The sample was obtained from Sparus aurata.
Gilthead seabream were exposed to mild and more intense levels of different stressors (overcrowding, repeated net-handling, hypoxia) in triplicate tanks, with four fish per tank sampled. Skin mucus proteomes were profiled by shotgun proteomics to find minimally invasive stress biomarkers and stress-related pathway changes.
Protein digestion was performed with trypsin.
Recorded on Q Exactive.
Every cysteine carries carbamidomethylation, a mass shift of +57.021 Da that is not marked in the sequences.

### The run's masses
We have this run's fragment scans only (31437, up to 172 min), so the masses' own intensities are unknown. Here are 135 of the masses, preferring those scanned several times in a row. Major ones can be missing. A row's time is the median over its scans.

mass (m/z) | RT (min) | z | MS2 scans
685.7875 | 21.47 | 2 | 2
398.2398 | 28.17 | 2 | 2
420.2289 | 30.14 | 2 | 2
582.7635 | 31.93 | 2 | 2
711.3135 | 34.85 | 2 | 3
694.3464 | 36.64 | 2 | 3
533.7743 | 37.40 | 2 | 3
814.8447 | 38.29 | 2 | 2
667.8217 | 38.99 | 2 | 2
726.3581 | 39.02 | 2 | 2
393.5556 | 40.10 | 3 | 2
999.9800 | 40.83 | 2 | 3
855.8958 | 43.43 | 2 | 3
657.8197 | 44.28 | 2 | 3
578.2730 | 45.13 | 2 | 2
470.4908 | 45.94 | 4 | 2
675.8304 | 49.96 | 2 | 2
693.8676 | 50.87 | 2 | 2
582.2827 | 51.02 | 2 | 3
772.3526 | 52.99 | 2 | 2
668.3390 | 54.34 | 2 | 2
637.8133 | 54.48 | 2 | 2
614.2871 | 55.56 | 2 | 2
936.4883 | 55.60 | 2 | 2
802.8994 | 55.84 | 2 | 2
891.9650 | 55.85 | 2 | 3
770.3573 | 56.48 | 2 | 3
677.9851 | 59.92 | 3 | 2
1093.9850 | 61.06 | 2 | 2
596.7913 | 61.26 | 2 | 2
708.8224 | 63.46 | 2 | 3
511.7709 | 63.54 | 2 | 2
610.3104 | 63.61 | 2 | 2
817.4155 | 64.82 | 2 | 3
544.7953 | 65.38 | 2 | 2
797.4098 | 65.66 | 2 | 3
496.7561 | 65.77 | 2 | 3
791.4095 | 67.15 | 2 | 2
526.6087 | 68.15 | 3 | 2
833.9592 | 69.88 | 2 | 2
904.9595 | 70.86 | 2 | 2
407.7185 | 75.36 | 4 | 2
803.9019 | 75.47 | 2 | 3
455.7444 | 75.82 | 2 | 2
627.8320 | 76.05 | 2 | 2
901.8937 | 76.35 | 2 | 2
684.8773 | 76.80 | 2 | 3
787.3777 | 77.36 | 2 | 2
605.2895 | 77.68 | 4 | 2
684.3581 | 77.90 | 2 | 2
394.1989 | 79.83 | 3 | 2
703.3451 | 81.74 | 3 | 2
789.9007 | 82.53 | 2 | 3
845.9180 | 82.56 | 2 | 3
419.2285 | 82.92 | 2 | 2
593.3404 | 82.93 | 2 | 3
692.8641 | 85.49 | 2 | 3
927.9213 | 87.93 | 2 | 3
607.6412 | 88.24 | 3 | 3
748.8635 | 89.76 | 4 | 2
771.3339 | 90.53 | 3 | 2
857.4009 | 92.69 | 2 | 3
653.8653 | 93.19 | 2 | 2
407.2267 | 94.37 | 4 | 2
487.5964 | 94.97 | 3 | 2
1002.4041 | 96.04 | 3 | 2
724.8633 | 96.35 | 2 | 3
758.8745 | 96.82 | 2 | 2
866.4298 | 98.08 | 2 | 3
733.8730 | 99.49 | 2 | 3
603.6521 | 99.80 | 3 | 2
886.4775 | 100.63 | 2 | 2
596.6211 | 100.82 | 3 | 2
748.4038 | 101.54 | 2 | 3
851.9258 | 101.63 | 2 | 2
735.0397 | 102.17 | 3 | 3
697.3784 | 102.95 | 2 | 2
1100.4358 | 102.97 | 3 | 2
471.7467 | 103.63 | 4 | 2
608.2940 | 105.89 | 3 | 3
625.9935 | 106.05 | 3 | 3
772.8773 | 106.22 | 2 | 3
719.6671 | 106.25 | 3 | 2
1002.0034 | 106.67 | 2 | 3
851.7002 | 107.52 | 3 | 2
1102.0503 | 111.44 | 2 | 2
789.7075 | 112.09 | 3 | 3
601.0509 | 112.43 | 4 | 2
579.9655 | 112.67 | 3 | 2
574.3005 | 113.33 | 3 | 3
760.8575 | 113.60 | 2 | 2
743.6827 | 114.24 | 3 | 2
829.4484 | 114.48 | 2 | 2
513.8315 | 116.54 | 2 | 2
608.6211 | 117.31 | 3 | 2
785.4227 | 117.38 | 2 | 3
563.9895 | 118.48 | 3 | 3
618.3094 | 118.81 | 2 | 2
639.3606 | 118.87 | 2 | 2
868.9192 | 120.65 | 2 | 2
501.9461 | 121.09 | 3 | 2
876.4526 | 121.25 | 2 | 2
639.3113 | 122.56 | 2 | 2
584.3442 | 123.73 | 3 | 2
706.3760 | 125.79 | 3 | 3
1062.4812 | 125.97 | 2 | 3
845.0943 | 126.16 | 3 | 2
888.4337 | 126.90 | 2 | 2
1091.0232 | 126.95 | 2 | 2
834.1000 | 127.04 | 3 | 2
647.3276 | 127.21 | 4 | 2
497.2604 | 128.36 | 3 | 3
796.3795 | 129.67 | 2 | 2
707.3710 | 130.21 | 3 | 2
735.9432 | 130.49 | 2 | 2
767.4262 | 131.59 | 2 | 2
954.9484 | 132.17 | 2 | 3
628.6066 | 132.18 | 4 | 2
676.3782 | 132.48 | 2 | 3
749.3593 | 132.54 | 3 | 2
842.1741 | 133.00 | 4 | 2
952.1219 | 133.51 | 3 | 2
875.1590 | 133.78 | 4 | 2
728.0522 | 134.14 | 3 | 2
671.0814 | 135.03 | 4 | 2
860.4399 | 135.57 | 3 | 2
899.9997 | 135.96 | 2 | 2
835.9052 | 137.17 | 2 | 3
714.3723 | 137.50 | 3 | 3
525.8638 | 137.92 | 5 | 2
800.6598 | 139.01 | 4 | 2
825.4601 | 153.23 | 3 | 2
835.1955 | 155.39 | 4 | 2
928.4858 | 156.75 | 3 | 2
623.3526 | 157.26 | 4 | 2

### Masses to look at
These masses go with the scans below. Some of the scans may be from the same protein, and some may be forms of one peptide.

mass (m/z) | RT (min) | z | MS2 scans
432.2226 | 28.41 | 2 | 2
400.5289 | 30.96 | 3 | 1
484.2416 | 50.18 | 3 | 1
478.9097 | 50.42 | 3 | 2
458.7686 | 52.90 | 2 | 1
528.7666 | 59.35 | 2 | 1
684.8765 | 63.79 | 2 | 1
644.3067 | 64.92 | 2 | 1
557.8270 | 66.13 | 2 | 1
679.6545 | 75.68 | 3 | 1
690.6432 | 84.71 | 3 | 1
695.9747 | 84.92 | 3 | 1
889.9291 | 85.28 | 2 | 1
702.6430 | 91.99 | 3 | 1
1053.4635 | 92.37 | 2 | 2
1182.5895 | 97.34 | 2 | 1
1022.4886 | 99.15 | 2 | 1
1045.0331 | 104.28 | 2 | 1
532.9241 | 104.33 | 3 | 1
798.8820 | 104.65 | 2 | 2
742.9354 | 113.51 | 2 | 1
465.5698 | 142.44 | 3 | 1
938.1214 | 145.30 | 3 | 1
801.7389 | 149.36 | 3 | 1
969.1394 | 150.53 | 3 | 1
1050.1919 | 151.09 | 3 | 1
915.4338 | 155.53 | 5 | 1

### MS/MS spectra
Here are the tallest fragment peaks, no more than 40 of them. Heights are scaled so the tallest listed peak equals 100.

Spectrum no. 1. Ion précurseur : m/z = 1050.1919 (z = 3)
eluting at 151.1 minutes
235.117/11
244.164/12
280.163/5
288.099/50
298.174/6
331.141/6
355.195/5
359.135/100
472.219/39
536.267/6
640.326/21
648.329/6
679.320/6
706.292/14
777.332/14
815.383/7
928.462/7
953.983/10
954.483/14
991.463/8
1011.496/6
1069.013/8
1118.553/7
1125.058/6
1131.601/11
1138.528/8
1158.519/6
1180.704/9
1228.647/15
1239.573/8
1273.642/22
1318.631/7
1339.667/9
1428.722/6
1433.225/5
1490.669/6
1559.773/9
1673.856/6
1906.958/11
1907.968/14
Call: [Acetyl]-MNALMPSILGGDPHLMAEPEIQIFEQPK
Probability correct: 90%
Runners-up: none close
Protein: REL proto-oncogene, NF-kB subunit (REL, A0A671VLY6)
Matched peaks: y2 +PK = 244.164, y5 +FEQ = 648.329, y9 = 1131.601, y10 +P = 1228.647, y12 +AE = 1428.722, y13 +M = 1559.773, y16 +PHL = 1906.958, y16 2+ = 953.983, y17 2+ +D = 1011.496, y20 2+ +LGG = 1125.058, y23 2+ +PSI = 1273.642, y26 3+ +ALM = 954.483, b2 +[Acetyl]-MN = 288.099, b3 +A = 359.135, b4 +L = 472.219, y3-NH3 = 355.195, y11-H2O = 1339.667, a3 = 331.141, internal PH = 235.117, internal PSI-H2O = 280.163, internal PSI = 298.174, internal PHLMAE = 679.320, y16 isotope = 1907.968

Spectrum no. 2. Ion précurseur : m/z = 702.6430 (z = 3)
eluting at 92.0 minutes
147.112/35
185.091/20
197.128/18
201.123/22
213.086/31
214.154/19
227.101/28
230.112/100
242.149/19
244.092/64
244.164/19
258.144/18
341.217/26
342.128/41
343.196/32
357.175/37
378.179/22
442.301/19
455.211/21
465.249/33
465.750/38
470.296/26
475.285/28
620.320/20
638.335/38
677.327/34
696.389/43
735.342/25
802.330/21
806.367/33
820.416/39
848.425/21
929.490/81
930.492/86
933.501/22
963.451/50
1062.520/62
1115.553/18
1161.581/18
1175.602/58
Call: SPDEASIDQDELEAEVCAK
Probability correct: 90%
Runners-up: none close
Protein: Alpha-2-macroglobulin bait region domain-containing protein (LOC115568978, A0A671UBV1)
Matched peaks: y1 +K = 147.112, y3 +CA = 378.179, y6 +AEV = 677.327, y7 +E = 806.367, b2 +SP = 185.091, y2-NH3 = 201.123
Likely also present: TQIVDIDIATCR (2+, m/z 702.86): b2 = 230.112, b3 = 343.196, y5 = 620.320, y6 = 735.342, y7 = 848.425, y8 = 963.451, y9 = 1062.520, y10 = 1175.602

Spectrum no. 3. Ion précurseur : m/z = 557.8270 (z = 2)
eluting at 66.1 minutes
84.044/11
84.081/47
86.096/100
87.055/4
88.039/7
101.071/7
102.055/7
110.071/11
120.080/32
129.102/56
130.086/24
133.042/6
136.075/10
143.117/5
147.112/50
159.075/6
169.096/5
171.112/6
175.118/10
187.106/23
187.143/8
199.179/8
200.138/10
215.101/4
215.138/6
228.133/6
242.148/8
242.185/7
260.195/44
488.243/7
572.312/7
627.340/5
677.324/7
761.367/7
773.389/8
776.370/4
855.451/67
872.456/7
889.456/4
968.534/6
Call: ILRDELDLK
Probability correct: 90%
Runners-up: none close
Protein: Alpha-2-macroglobulin bait region domain-containing protein (LOC115568978, A0A671UBV1)
Matched peaks: y1 +K = 147.112, y2 +L = 260.195, b5 = 627.340, b7 +LD = 855.451, b8 +L = 968.534, y1-H2O = 129.102, y1-NH3 = 130.086, y2-H2O = 242.185, a2 = 199.179, E-H2O immonium = 84.044, K-NH3 immonium = 84.081, L/I immonium = 86.096, D immonium = 88.039, E immonium = 102.055

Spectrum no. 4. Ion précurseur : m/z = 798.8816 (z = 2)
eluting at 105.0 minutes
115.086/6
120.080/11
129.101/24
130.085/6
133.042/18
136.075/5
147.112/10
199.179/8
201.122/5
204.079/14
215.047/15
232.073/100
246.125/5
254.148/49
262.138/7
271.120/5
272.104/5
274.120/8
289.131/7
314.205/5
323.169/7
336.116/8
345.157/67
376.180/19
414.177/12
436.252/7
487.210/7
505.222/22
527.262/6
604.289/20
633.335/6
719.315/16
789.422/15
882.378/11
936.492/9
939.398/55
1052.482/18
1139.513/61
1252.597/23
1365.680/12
Call: ACLISLGYDVENDK
Probability correct: 99%
Runners-up: none close
Protein: Actinin alpha 4 (ACTN4, A0A671WKF9)
Matched peaks: y1 +K = 147.112, y2 +D = 262.138, y3 +N = 376.180, y4 +E = 505.222, y5 +V = 604.289, y6 +D = 719.315, y7 +Y = 882.378, y8 +G = 939.398, y9 +L = 1052.482, y10 +S = 1139.513, y11 +I = 1252.597, y12 +L = 1365.680, b2 +AC = 232.073, b3 +L = 345.157, y1-H2O = 129.101, y1-NH3 = 130.085, y4-H2O = 487.210, b5-H2O = 527.262, a2 = 204.079, internal IS = 201.122, internal CL-CO = 246.125, internal CL = 274.120, internal LIS = 314.205, internal GYD = 336.116, C(cam) immonium = 133.042, Y immonium = 136.075

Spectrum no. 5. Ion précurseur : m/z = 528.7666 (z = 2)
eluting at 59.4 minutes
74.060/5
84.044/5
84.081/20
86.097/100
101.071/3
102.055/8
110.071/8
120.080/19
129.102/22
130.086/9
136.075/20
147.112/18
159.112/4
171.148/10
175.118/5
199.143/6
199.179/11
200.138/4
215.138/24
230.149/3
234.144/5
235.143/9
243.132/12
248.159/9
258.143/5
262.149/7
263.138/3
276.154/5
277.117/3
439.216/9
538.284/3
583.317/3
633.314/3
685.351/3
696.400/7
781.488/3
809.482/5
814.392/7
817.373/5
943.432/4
Call: LEEFVYEK
Probability correct: 99%
Runners-up: none close
Protein: Endophilin-B1 (SH3GLB1, A0A671UJG0)
Matched peaks: y1 +K = 147.112, y2 +E = 276.154, y3 +Y = 439.216, y4 +V = 538.284, y5 +F = 685.351, y6 +E = 814.392, y7 +E = 943.432, b2 +LE = 243.132, y1-H2O = 129.102, y1-NH3 = 130.086, y2-H2O = 258.143, a2 = 215.138, internal VY-CO = 235.143, internal VY = 263.138, internal EF = 277.117, E-H2O immonium = 84.044, K-NH3 immonium = 84.081, L/I immonium = 86.097, E immonium = 102.055, F immonium = 120.080, Y immonium = 136.075

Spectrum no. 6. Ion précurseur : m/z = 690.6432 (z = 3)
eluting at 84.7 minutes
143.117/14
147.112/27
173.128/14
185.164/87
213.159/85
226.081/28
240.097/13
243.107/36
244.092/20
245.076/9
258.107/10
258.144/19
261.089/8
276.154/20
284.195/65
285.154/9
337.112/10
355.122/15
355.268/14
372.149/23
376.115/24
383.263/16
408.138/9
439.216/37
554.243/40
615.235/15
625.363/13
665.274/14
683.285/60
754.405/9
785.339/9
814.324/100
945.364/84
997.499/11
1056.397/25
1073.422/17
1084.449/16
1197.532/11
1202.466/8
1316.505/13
Call: VLAVNQENEQMMEDYEK
Probability correct: 99%
Runners-up: none close
Protein: Actinin alpha 4 (ACTN4, A0A671WKF9)
Matched peaks: y1 +K = 147.112, y2 +E = 276.154, y3 +Y = 439.216, y4 +D = 554.243, y5 +E = 683.285, y6 +M = 814.324, y7 +M = 945.364, y8 +Q = 1073.422, y9 +E = 1202.466, y10 +N = 1316.505, b2 +VL = 213.159, b3 +A = 284.195, b4 +V = 383.263, b6 +NQ = 625.363, b7 +E = 754.405, b9 +NE = 997.499, y2-H2O = 258.144, y5-H2O = 665.274, y8-NH3 = 1056.397, a2 = 185.164, a4 = 355.268, internal EN-H2O = 226.081, internal QE-H2O = 240.097, internal NQ = 243.107, internal EN = 244.092, internal ED = 245.076, internal QE = 258.107, internal ME = 261.089, internal AVN = 285.154, internal NQE = 372.149, internal MED = 376.115, internal EDY = 408.138

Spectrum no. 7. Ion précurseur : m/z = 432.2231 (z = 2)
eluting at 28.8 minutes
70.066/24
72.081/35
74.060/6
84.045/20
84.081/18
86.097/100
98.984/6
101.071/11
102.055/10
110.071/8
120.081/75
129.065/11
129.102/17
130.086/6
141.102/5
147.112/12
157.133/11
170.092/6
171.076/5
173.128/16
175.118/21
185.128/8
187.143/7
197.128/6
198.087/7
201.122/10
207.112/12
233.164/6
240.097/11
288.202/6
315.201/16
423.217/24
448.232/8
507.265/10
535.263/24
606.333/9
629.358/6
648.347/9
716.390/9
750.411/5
Call: QSLSCLR
Probability correct: 99%
Runners-up: none close
Protein: Alpha-2-macroglobulin bait region domain-containing protein (LOC115568978, A0A671UBV1)
Matched peaks: y1 +R = 175.118, y2 +L = 288.202, y3 +C = 448.232, y4 +S = 535.263, y5 +L = 648.347, b2-H2O = 198.087, a1 = 101.071, prec-H2O 2+ = 423.217, Q-NH3 immonium = 84.045, L/I immonium = 86.097

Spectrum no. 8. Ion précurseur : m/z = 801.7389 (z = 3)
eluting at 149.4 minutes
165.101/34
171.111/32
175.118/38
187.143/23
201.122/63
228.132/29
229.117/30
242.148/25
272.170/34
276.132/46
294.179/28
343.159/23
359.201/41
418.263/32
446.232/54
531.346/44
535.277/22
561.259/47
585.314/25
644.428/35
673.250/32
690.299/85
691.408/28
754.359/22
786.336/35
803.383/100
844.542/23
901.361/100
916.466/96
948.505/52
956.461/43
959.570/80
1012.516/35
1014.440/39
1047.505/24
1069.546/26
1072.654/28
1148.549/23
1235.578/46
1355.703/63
Call: AVSDQAIAEALVSTMLLEDSSPR
Probability correct: 99%
Runners-up: none close
Protein: Conserved oligomeric Golgi complex subunit 1 (COG1, A0A671UI04)
Matched peaks: y1 +R = 175.118, y2 +P = 272.170, y3 +S = 359.201, y4 +S = 446.232, y5 +D = 561.259, y6 +E = 690.299, y7 +L = 803.383, y8 +L = 916.466, y9 +M = 1047.505, y10 +T = 1148.549, y11 +S = 1235.578, b2 +AV = 171.111, b10 = 956.461, b11 +L = 1069.546

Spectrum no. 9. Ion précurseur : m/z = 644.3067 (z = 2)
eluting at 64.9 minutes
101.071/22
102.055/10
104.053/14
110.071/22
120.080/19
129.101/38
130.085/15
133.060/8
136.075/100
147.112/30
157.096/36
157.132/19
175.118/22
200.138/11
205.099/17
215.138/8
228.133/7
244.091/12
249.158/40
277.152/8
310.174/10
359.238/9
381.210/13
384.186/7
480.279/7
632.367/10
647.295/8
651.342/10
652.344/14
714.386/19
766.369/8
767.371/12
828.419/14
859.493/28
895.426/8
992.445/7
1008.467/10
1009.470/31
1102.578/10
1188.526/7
Call: VGDGMNAYVAYK
Probability correct: 99%
Runners-up: none close
Protein: Sorting nexin-2 (SNX1, A0A671UAB7)
Matched peaks: y1 +K = 147.112, y2 +Y = 310.174, y3 +A = 381.210, y4 +V = 480.279, y7 +NAY = 828.419, y11 = 1188.526, b2 +VG = 157.096, y1-NH3 = 130.085, a2 = 129.101, M immonium = 104.053, Y immonium = 136.075
Likely also present: YLNQDYEALR (2+, m/z 642.81): y1 = 175.118, b2 = 277.152, y3 = 359.238, y5 = 651.342, y6 = 766.369, y8 = 1008.467

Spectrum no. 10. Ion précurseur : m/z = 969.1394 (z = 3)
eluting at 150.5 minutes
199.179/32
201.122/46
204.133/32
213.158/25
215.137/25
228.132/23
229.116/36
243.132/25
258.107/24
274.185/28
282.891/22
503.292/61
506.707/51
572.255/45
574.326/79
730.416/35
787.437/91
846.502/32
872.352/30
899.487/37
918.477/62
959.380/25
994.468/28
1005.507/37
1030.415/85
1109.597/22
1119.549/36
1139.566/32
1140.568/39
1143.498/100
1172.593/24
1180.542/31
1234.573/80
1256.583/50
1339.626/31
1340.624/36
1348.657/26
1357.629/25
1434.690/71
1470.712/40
Call: DLGAVDMTNTPKTEGADIAGPSDLIM[Oxidation]TR
Probability correct: 45%
Runners-up: none close
Protein: GPN-loop GTPase (GPN1, A0A671UIX5), if the peptide is right
Matched peaks: y9 = 1005.507, b2 +DL = 229.116, y7-CH4SO = 787.437, y11-NH3 = 1172.593, b27-NH3 2+ = 1357.629, a2 = 201.122

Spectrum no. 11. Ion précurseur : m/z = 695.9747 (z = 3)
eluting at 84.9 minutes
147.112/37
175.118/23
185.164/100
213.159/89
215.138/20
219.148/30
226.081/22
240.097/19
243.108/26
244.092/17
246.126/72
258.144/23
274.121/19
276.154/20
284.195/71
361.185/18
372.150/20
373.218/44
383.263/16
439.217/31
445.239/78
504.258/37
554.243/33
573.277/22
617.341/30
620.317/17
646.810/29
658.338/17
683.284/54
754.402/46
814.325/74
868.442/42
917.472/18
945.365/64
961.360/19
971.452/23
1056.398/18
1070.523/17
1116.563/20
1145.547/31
Against scan 6, the neutral mass is about 15.99 Da heavier. Shared peaks include scan 6's b4, b7, y1, y2, y3, y4, y5 and y6. Shifted by that mass: that scan's y7 to 961.360.
Call: VLAVNQENEQM[Oxidation]MEDYEK
Probability correct: 98%
Runners-up: none close
Protein: Actinin alpha 4 (ACTN4, A0A671WKF9)
Matched peaks: y1 +K = 147.112, y2 +E = 276.154, y3 +Y = 439.217, y4 +D = 554.243, y5 +E = 683.284, y6 +M = 814.325, y7 +M[Oxidation] = 961.360, b2 +VL = 213.159, b3 +A = 284.195, b4 +V = 383.263, b7 +NQE = 754.402, b8 +N = 868.442, y2-H2O = 258.144, a2 = 185.164, internal EN-H2O = 226.081, internal NQ = 243.108, internal EN = 244.092, internal NQE = 372.150

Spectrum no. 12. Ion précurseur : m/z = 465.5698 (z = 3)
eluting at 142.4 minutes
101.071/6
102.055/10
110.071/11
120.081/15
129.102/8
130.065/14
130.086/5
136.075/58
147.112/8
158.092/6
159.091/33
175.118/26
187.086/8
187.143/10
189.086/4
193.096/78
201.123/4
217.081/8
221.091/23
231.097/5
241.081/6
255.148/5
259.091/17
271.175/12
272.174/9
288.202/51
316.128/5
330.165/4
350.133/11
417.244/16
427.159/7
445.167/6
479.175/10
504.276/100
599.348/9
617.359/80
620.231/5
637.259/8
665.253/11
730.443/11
Call: GYEEWILSEIR
Probability correct: 99%
Runners-up: none close
Protein: Actinin alpha 4 (ACTN4, A0A671WKF9)
Matched peaks: y1 +R = 175.118, y2 +I = 288.202, y3 +E = 417.244, y4 +S = 504.276, y5 +L = 617.359, y6 +I = 730.443, b2 +GY = 221.091, b3 +E = 350.133, b4 +E = 479.175, b5 +W = 665.253, y1-NH3 = 158.092, y2-NH3 = 271.175, y5-H2O = 599.348, a2 = 193.096, a5 = 637.259, internal SE-CO = 189.086, internal LS = 201.123, internal SE = 217.081, internal EE-CO = 231.097, internal EE-H2O = 241.081, internal EE = 259.091, internal EW = 316.128, internal LSE = 330.165, internal EEW-H2O = 427.159, internal EEW = 445.167, E immonium = 102.055, Y immonium = 136.075, W immonium = 159.091

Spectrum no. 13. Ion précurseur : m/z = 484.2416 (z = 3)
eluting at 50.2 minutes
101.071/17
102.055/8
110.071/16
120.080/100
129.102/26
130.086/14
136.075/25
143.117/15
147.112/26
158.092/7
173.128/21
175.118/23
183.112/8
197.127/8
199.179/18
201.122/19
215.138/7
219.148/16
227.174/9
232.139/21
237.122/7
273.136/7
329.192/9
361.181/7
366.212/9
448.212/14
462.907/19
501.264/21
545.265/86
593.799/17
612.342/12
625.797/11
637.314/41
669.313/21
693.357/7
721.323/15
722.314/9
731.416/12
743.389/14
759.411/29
Call: LSSRPAFM[Oxidation]PSEGR
Probability correct: 99%
Runners-up: none close
Protein: Actinin alpha 4 (ACTN4, A0A671WKF9)
Matched peaks: y1 +R = 175.118, y2 +G = 232.139, y3 +E = 361.181, y4 +S = 448.212, y5 +P = 545.265, y5 2+ = 273.136, y11 2+ = 625.797, y12 2+ +S = 669.313, b2 +LS = 201.122, b6 = 612.342, b7 +F = 759.411, y1-NH3 = 158.092, y11-CH4SO 2+ = 593.799, y12-CH4SO 2+ = 637.314, b2-H2O = 183.112, a2 = 173.128, a7 = 731.416, prec-CH4SO 3+ = 462.907, E immonium = 102.055, F immonium = 120.080

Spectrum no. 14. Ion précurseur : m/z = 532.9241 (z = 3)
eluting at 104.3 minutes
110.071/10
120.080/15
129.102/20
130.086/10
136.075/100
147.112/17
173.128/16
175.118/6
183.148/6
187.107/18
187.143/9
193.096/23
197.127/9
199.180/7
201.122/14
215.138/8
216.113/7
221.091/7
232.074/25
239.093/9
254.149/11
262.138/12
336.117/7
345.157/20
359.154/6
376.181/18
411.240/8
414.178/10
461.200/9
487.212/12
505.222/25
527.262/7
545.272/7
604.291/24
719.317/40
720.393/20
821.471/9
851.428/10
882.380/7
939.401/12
Same neutral mass as scan 4, in a different charge state. Recurring here: that scan's y1, y2, y3, y4, y5, y6, y7 and y8.
Call: ACLISLGYDVENDK
Probability correct: 99%
Runners-up: none close
Protein: Actinin alpha 4 (ACTN4, A0A671WKF9)
Matched peaks: y1 +K = 147.112, y2 +D = 262.138, y3 +N = 376.181, y4 +E = 505.222, y5 +V = 604.291, y6 +D = 719.317, y7 +Y = 882.380, y8 +G = 939.401, b2 +AC = 232.074, b3 +L = 345.157, b5 +IS = 545.272, y1-H2O = 129.102, y1-NH3 = 130.086, y3-NH3 = 359.154, y4-H2O = 487.212, y8-H2O 2+ = 461.200, b5-H2O = 527.262, internal IS-CO = 173.128, internal GY-CO = 193.096, internal IS = 201.122, internal GY = 221.091, internal GYD = 336.117, Y immonium = 136.075

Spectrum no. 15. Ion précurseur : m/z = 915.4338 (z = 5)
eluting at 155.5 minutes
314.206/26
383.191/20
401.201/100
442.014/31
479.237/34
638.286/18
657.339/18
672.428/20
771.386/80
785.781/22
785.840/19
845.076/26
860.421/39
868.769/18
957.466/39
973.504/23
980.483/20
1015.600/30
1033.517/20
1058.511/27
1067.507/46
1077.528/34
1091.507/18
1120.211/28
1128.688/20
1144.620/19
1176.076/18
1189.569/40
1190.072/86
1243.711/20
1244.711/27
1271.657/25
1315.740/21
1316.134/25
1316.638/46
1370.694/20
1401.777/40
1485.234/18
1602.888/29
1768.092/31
Call: RAAPFNNWMEGAMEDLQDMFIVHNIEEIQGLITAHEQFK
Probability correct: 60%
Runners-up: none close
Protein: Actinin alpha 4 (ACTN4, A0A671WKF9), if the peptide is right
Matched peaks: y7 = 860.421, y8 +I = 973.504, y11 +QGL = 1271.657, y23 2+ = 1370.694, b6 = 657.339, b7 +N = 771.386, b8 +W = 957.466, b8 2+ = 479.237

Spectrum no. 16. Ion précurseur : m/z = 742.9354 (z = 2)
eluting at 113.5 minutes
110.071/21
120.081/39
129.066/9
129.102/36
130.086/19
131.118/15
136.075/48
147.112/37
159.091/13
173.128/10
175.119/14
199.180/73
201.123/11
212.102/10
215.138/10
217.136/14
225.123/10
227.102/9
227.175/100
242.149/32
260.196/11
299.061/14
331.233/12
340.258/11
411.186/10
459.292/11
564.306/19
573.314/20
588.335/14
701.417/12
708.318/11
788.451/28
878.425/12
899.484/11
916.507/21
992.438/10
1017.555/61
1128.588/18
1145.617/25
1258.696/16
Call: LLLQTQSLEQALK
Probability correct: 99%
Runners-up: none close
Protein: NF-kappa-B essential modulator (ikbkg, A0A671TTF8)
Matched peaks: y1 +K = 147.112, y2 +L = 260.196, y3 +A = 331.233, y4 +Q = 459.292, y5 +E = 588.335, y6 +L = 701.417, y7 +S = 788.451, y8 +Q = 916.507, y9 +T = 1017.555, y10 +Q = 1145.617, y10 2+ = 573.314, y11 +L = 1258.696, b2 +LL = 227.175, b3 +L = 340.258, y1-H2O = 129.102, y1-NH3 = 130.086, y8-NH3 = 899.484, y10-NH3 = 1128.588, y10-H2O 2+ = 564.306, a2 = 199.180, internal SL-CO = 173.128, internal SL = 201.123, internal LQ = 242.149

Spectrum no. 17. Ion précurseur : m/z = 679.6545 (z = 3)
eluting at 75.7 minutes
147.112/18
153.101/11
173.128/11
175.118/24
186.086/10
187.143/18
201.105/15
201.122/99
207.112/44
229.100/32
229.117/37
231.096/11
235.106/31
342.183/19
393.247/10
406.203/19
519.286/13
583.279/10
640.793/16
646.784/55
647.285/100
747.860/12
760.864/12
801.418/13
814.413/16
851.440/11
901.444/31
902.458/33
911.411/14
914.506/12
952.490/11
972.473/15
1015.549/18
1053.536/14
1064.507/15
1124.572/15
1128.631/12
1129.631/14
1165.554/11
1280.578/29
Call: DLEGQTIDTYSGTHLGSSR
Probability correct: 99%
Runners-up: none close
Protein: Conserved oligomeric Golgi complex subunit 1 (COG1, A0A671UI04)
Matched peaks: y1 +R = 175.118, y4 +GSS = 406.203, y5 +L = 519.286, y8 +GTH = 814.413, y9 +S = 901.444, y10 +Y = 1064.507, y11 +T = 1165.554, y11 2+ = 583.279, y12 2+ +D = 640.793, y14 2+ +TI = 747.860, b2 +DL = 229.117, a2 = 201.122

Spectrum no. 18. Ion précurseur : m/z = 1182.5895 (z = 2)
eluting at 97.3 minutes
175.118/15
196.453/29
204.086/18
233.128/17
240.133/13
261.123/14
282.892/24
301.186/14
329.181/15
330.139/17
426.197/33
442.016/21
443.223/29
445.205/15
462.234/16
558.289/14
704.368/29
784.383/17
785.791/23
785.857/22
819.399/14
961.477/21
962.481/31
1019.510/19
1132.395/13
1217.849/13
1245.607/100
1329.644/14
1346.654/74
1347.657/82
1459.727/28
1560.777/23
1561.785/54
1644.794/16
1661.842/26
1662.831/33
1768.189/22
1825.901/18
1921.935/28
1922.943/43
Call: LSGANPYTTITPESIDNKWEK
Probability correct: 99%
Runners-up: none close
Protein: Actinin alpha 4 (ACTN4, A0A671WKF9)
Matched peaks: y3 +WEK = 462.234, y5 +NK = 704.368, y6 +D = 819.399, y8 +SI = 1019.510, y10 +PE = 1245.607, y11 +T = 1346.654, y12 +I = 1459.727, y13 +T = 1560.777, y14 +T = 1661.842, y16 +PY = 1921.935, y16 2+ = 961.477, b4 = 329.181, b5 +N = 443.223, y3-NH3 = 445.205, y11-NH3 = 1329.644, y14-NH3 = 1644.794, b3-H2O = 240.133, b5-NH3 = 426.197, a4 = 301.186, internal PY-CO = 233.128, internal PY = 261.123, internal SGAN = 330.139, y11 isotope = 1347.657, y16 isotope = 1922.943

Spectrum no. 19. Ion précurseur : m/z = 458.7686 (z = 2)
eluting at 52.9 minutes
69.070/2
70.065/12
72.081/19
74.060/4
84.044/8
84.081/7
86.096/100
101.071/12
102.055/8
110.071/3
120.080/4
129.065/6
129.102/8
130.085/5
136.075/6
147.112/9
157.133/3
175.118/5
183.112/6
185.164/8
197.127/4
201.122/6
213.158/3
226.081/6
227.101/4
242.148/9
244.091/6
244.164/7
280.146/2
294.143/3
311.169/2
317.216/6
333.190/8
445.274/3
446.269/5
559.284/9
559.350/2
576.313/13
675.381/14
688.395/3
Call: GAIVMQGLK
Probability correct: 99%
Runners-up: none close
Protein: Alpha-2-macroglobulin bait region domain-containing protein (LOC115568978, A0A671UBV1)
Matched peaks: y1 +K = 147.112, y3 +GL = 317.216, y4 +Q = 445.274, y5 +M = 576.313, y6 +V = 675.381, b2 +GA = 129.065, b3 +I = 242.148, y1-H2O = 129.102, y1-NH3 = 130.085, y5-NH3 = 559.284, y5-NH3 2+ = 280.146, a2 = 101.071, internal IV-CO = 185.164, internal IV = 213.158, V immonium = 72.081, Q-NH3 immonium = 84.044, K-NH3 immonium = 84.081, L/I immonium = 86.096

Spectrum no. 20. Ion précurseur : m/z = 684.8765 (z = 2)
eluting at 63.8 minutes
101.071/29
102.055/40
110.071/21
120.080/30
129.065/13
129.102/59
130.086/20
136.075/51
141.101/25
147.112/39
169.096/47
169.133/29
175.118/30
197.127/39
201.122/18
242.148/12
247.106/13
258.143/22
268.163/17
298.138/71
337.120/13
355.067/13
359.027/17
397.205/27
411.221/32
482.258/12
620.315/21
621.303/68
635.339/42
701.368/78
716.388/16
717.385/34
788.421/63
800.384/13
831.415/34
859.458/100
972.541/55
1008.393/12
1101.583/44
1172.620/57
Call: VPAELAANEVVTR
Probability correct: 99%
Runners-up: none close
Protein: NF-kappa-B essential modulator (ikbkg, A0A671TTF8)
Matched peaks: y1 +R = 175.118, y6 = 717.385, y7 +A = 788.421, y8 +A = 859.458, y9 +L = 972.541, y10 +E = 1101.583, y11 +A = 1172.620, y12 2+ +P = 635.339, b2 +VP = 197.127, b3 +A = 268.163, b4 +E = 397.205, a2 = 169.133, internal PAE = 298.138, internal PAEL = 411.221, internal PAELA = 482.258, E immonium = 102.055

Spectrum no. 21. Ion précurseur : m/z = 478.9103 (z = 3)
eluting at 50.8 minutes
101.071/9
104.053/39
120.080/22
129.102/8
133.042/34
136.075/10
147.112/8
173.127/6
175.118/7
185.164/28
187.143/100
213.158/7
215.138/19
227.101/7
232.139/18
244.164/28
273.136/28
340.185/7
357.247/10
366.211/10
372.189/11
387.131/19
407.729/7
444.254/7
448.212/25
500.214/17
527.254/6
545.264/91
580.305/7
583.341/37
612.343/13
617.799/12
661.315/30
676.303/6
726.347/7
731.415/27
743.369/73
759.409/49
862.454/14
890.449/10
Against scan 13, the neutral mass is about 15.99 Da lighter. The peaks in common include that scan's b6, b7, y1, y2, y4, y5 and y5 2+. Shifted by that mass, divided by the ion's charge: scan 13's y11 2+ to 617.799, y12 2+ to 661.315.
Call: LSSRPAFMPSEGR
Probability correct: 99%
Runners-up: none close
Protein: Actinin alpha 4 (ACTN4, A0A671WKF9)
Matched peaks: y1 +R = 175.118, y2 +G = 232.139, y4 +SE = 448.212, y5 +P = 545.264, y5 2+ = 273.136, y6 +M = 676.303, y11 2+ = 617.799, y12 2+ +S = 661.315, b4 = 444.254, b6 +PA = 612.343, b7 +F = 759.409, b8 +M = 890.449, y5-H2O = 527.254, a2 = 173.127, a7 = 731.415, a8 = 862.454, M immonium = 104.053, F immonium = 120.080

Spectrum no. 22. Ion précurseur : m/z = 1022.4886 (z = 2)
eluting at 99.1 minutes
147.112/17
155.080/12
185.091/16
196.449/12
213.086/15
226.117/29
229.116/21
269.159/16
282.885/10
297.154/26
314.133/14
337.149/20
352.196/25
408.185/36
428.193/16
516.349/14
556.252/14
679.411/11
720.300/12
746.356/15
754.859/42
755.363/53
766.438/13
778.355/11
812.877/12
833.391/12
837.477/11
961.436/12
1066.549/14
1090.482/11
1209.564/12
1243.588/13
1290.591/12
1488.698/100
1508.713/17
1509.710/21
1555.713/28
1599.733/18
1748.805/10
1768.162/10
Call: GPAAMQPTSLEQLEEDEAK
Probability correct: 90%
Runners-up: none close
Protein: Sorting nexin-2 (SNX1, A0A671UAB7)
Matched peaks: y1 +K = 147.112, y6 = 720.300, y7 +L = 833.391, y8 +Q = 961.436, y9 +E = 1090.482, y11 +SL = 1290.591, y13 +PT = 1488.698, b2 +GP = 155.080, b3 +A = 226.117, b4 +A = 297.154, b5 +M = 428.193, b6 +Q = 556.252, y14-NH3 = 1599.733, a4 = 269.159

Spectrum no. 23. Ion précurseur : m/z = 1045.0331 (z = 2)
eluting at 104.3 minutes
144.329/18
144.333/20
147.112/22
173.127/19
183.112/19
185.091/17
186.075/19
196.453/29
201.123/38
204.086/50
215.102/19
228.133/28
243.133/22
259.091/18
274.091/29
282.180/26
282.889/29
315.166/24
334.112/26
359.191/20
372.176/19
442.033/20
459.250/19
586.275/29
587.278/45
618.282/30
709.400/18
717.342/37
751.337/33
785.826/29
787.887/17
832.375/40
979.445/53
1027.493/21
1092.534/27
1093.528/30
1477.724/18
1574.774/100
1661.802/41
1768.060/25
Call: VTVQSPSGQLIFDVNQDNK
Probability correct: 99%
Runners-up: none close
Protein: a variant or close relative of Alpha-2-macroglobulin bait region domain-containing protein (LOC115568978, A0A671UBV1)
Matched peaks: y1 +K = 147.112, y5 = 618.282, y6 +V = 717.342, y7 +D = 832.375, y8 +F = 979.445, y9 +I = 1092.534, y13 = 1477.724, y14 +P = 1574.774, y14 2+ = 787.887, y15 +S = 1661.802, b2 +VT = 201.123, b2-H2O = 183.112, b3-H2O = 282.180, a2 = 173.127, internal SP = 185.091, internal DV = 215.102, internal VQ = 228.133, internal VQS = 315.166, y9 isotope = 1093.528

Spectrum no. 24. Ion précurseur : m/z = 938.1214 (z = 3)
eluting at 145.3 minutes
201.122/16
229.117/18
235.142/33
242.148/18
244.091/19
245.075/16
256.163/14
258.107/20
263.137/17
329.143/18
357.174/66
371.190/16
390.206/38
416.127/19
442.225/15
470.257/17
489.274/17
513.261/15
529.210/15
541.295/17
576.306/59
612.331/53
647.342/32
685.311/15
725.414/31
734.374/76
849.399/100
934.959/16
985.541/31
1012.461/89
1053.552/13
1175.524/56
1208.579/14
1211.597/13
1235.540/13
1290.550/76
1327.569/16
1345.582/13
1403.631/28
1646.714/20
Call: VEQIAAIAQELNELDYYDSASVNTR
Probability correct: 99%
Runners-up: none close
Protein: Actinin alpha 4 (ACTN4, A0A671WKF9)
Matched peaks: y3 +NTR = 390.206, y4 +V = 489.274, y5 +S = 576.306, y6 +A = 647.342, y7 +S = 734.374, y8 +D = 849.399, y9 +Y = 1012.461, y10 +Y = 1175.524, y11 +D = 1290.550, y12 +L = 1403.631, y14 +NE = 1646.714, b2 +VE = 229.117, b3 +Q = 357.174, b4 +I = 470.257, b5 +A = 541.295, b6 +A = 612.331, b7 +I = 725.414, b10 +AQE = 1053.552, a2 = 201.122, internal QI = 242.148, internal NE = 244.091, internal IAA = 256.163, internal EQ = 258.107, internal AQE = 329.143, internal EQI = 371.190, internal EQIA = 442.225

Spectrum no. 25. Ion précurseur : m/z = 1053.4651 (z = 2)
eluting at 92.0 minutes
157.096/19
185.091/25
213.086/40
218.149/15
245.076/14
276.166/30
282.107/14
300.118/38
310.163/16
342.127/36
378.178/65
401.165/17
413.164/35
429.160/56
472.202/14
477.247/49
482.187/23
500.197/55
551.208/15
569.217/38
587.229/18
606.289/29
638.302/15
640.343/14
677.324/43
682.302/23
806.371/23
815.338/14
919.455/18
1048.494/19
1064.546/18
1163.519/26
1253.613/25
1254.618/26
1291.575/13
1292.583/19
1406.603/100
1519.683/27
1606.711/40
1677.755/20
Same neutral mass as scan 2, in a different charge state and at about the same time. Recurring here: that scan's b2, y3, y6 and y7.
Call: SPDEASIDQDELEAEVCAK
Probability correct: 99%
Runners-up: none close
Protein: Alpha-2-macroglobulin bait region domain-containing protein (LOC115568978, A0A671UBV1)
Matched peaks: y2 +AK = 218.149, y3 +C = 378.178, y4 +V = 477.247, y5 +E = 606.289, y6 +A = 677.324, y7 +E = 806.371, y8 +L = 919.455, y9 +E = 1048.494, y10 +D = 1163.519, y11 +Q = 1291.575, y12 +D = 1406.603, y13 +I = 1519.683, y14 +S = 1606.711, y15 +A = 1677.755, b2 +SP = 185.091, b3 +D = 300.118, b4 +E = 429.160, b5 +A = 500.197, b6 +S = 587.229, b8 +ID = 815.338, b3-H2O = 282.107, b5-H2O = 482.187, b6-H2O = 569.217, b7-H2O = 682.302, a2 = 157.096, a4 = 401.165, a5 = 472.202, internal PD = 213.086, internal DE = 245.076, internal PDE = 342.127, internal PDEA = 413.164, y11 isotope = 1292.583

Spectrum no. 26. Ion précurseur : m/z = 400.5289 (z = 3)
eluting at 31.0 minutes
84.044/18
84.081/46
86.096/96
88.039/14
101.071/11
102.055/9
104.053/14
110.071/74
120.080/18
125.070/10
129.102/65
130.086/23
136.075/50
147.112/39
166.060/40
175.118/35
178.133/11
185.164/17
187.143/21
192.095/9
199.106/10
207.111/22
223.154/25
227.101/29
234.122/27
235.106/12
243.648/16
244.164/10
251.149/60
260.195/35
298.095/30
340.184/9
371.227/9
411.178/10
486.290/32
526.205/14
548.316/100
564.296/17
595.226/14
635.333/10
Call: HCLDSTPELK
Probability correct: 99%
Runners-up: none close
Protein: Glutathione S-transferase omega (GSTO1, A0A671WJM6)
Matched peaks: y1 +K = 147.112, y2 +L = 260.195, y4 +PE = 486.290, y4 2+ = 243.648, b2 +HC = 298.095, b3 +L = 411.178, b4 +D = 526.205, y1-H2O = 129.102, y1-NH3 = 130.086, y3-H2O = 371.227, b5-H2O = 595.226, internal PEL = 340.184, E-H2O immonium = 84.044, K-NH3 immonium = 84.081, L/I immonium = 86.096, D immonium = 88.039, E immonium = 102.055, H immonium = 110.071

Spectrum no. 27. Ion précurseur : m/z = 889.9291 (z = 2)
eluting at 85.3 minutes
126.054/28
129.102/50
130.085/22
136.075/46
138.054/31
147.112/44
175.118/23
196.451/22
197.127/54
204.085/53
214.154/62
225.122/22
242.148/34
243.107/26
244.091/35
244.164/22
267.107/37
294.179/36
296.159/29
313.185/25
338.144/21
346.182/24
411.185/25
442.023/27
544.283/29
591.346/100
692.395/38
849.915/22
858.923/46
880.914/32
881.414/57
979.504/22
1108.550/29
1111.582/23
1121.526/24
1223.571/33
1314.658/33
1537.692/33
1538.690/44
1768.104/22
Call: QLADQDEDTATPSLFK
Probability correct: 99%
Runners-up: none close
Protein: Conserved oligomeric Golgi complex subunit 1 (COG1, A0A671UI04)
Matched peaks: y1 +K = 147.112, y2 +F = 294.179, y5 +PSL = 591.346, y6 +T = 692.395, y9 +DTA = 979.504, y10 +E = 1108.550, y11 +D = 1223.571, y14 +ADQ = 1537.692, b2 +QL = 242.148, b3 +A = 313.185, y1-H2O = 129.102, y1-NH3 = 130.085, b2-NH3 = 225.122, b3-NH3 = 296.159, b4-NH3 = 411.185, a2 = 214.154, prec-H2O 2+ = 880.914, prec-NH3 2+ = 881.414, internal DQ = 244.091, y14 isotope = 1538.690

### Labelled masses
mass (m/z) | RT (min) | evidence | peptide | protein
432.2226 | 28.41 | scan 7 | QSLSCLR | Alpha-2-macroglobulin bait region domain-containing protein (A0A671UBV1)
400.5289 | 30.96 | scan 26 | HCLDSTPELK | GSTO1
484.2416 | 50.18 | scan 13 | LSSRPAFM[Oxidation]PSEGR | ACTN4
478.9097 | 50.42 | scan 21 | LSSRPAFMPSEGR | ACTN4
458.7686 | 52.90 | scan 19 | GAIVMQGLK | Alpha-2-macroglobulin bait region domain-containing protein (A0A671UBV1)
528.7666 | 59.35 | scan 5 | LEEFVYEK | SH3GLB1
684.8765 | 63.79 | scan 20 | VPAELAANEVVTR | ikbkg
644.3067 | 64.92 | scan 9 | VGDGMNAYVAYK | SNX1
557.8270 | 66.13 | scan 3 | ILRDELDLK | Alpha-2-macroglobulin bait region domain-containing protein (A0A671UBV1)
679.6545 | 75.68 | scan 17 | DLEGQTIDTYSGTHLGSSR | COG1
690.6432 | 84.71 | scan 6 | VLAVNQENEQMMEDYEK | ACTN4
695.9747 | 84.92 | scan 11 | VLAVNQENEQM[Oxidation]MEDYEK | ACTN4
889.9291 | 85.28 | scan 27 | QLADQDEDTATPSLFK | COG1
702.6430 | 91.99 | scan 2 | SPDEASIDQDELEAEVCAK | Alpha-2-macroglobulin bait region domain-containing protein (A0A671UBV1)
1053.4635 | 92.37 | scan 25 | SPDEASIDQDELEAEVCAK | Alpha-2-macroglobulin bait region domain-containing protein (A0A671UBV1)
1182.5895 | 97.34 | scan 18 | LSGANPYTTITPESIDNKWEK | ACTN4
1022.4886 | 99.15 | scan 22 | GPAAMQPTSLEQLEEDEAK | SNX1
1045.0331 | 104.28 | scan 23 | VTVQSPSGQLIFDVNQDNK | a variant or close relative of Alpha-2-macroglobulin bait region domain-containing protein (A0A671UBV1)
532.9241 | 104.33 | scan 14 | ACLISLGYDVENDK | ACTN4
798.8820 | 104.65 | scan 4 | ACLISLGYDVENDK | ACTN4
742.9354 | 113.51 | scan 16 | LLLQTQSLEQALK | ikbkg
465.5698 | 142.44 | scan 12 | GYEEWILSEIR | ACTN4
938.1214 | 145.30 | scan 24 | VEQIAAIAQELNELDYYDSASVNTR | ACTN4
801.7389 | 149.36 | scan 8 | AVSDQAIAEALVSTMLLEDSSPR | COG1
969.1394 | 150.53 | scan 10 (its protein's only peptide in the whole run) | DLGAVDMTNTPKTEGADIAGPSDLIM[Oxidation]TR (only a guess) | GPN1, if the peptide is right (rests on one peptide)
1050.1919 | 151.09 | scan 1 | [Acetyl]-MNALMPSILGGDPHLMAEPEIQIFEQPK | REL
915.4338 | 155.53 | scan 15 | RAAPFNNWMEGAMEDLQDMFIVHNIEEIQGLITAHEQFK (uncertain) | ACTN4, if the peptide is right

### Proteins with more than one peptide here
- Scans 2, 3, 7, 19, 23 and 25: 5 peptides of Alpha-2-macroglobulin bait region domain-containing protein (LOC115568978, A0A671UBV1) or of its close relatives.
- Scans 4, 6, 11, 12, 13, 14, 18, 21 and 24: 6 peptides of Actinin alpha 4 (ACTN4, A0A671WKF9). These scans cover residues 252-268, 334-346, 364-374, 438-462, 573-593 and 760-773 of its 814 residues. Scan 15 may belong here too.
- Scans 8, 17 and 27: 3 peptides of Conserved oligomeric Golgi complex subunit 1 (COG1, A0A671UI04). These scans cover residues 200-222, 451-469 and 969-984 of its 993 residues.
- Scans 9 and 22: 2 peptides of Sorting nexin-2 (SNX1, A0A671UAB7). These scans cover residues 164-182 and 197-208 of its 564 residues.
- Scans 16 and 20: 2 peptides of NF-kappa-B essential modulator (ikbkg, A0A671TTF8). These scans cover residues 25-37 and 403-415 of its 628 residues.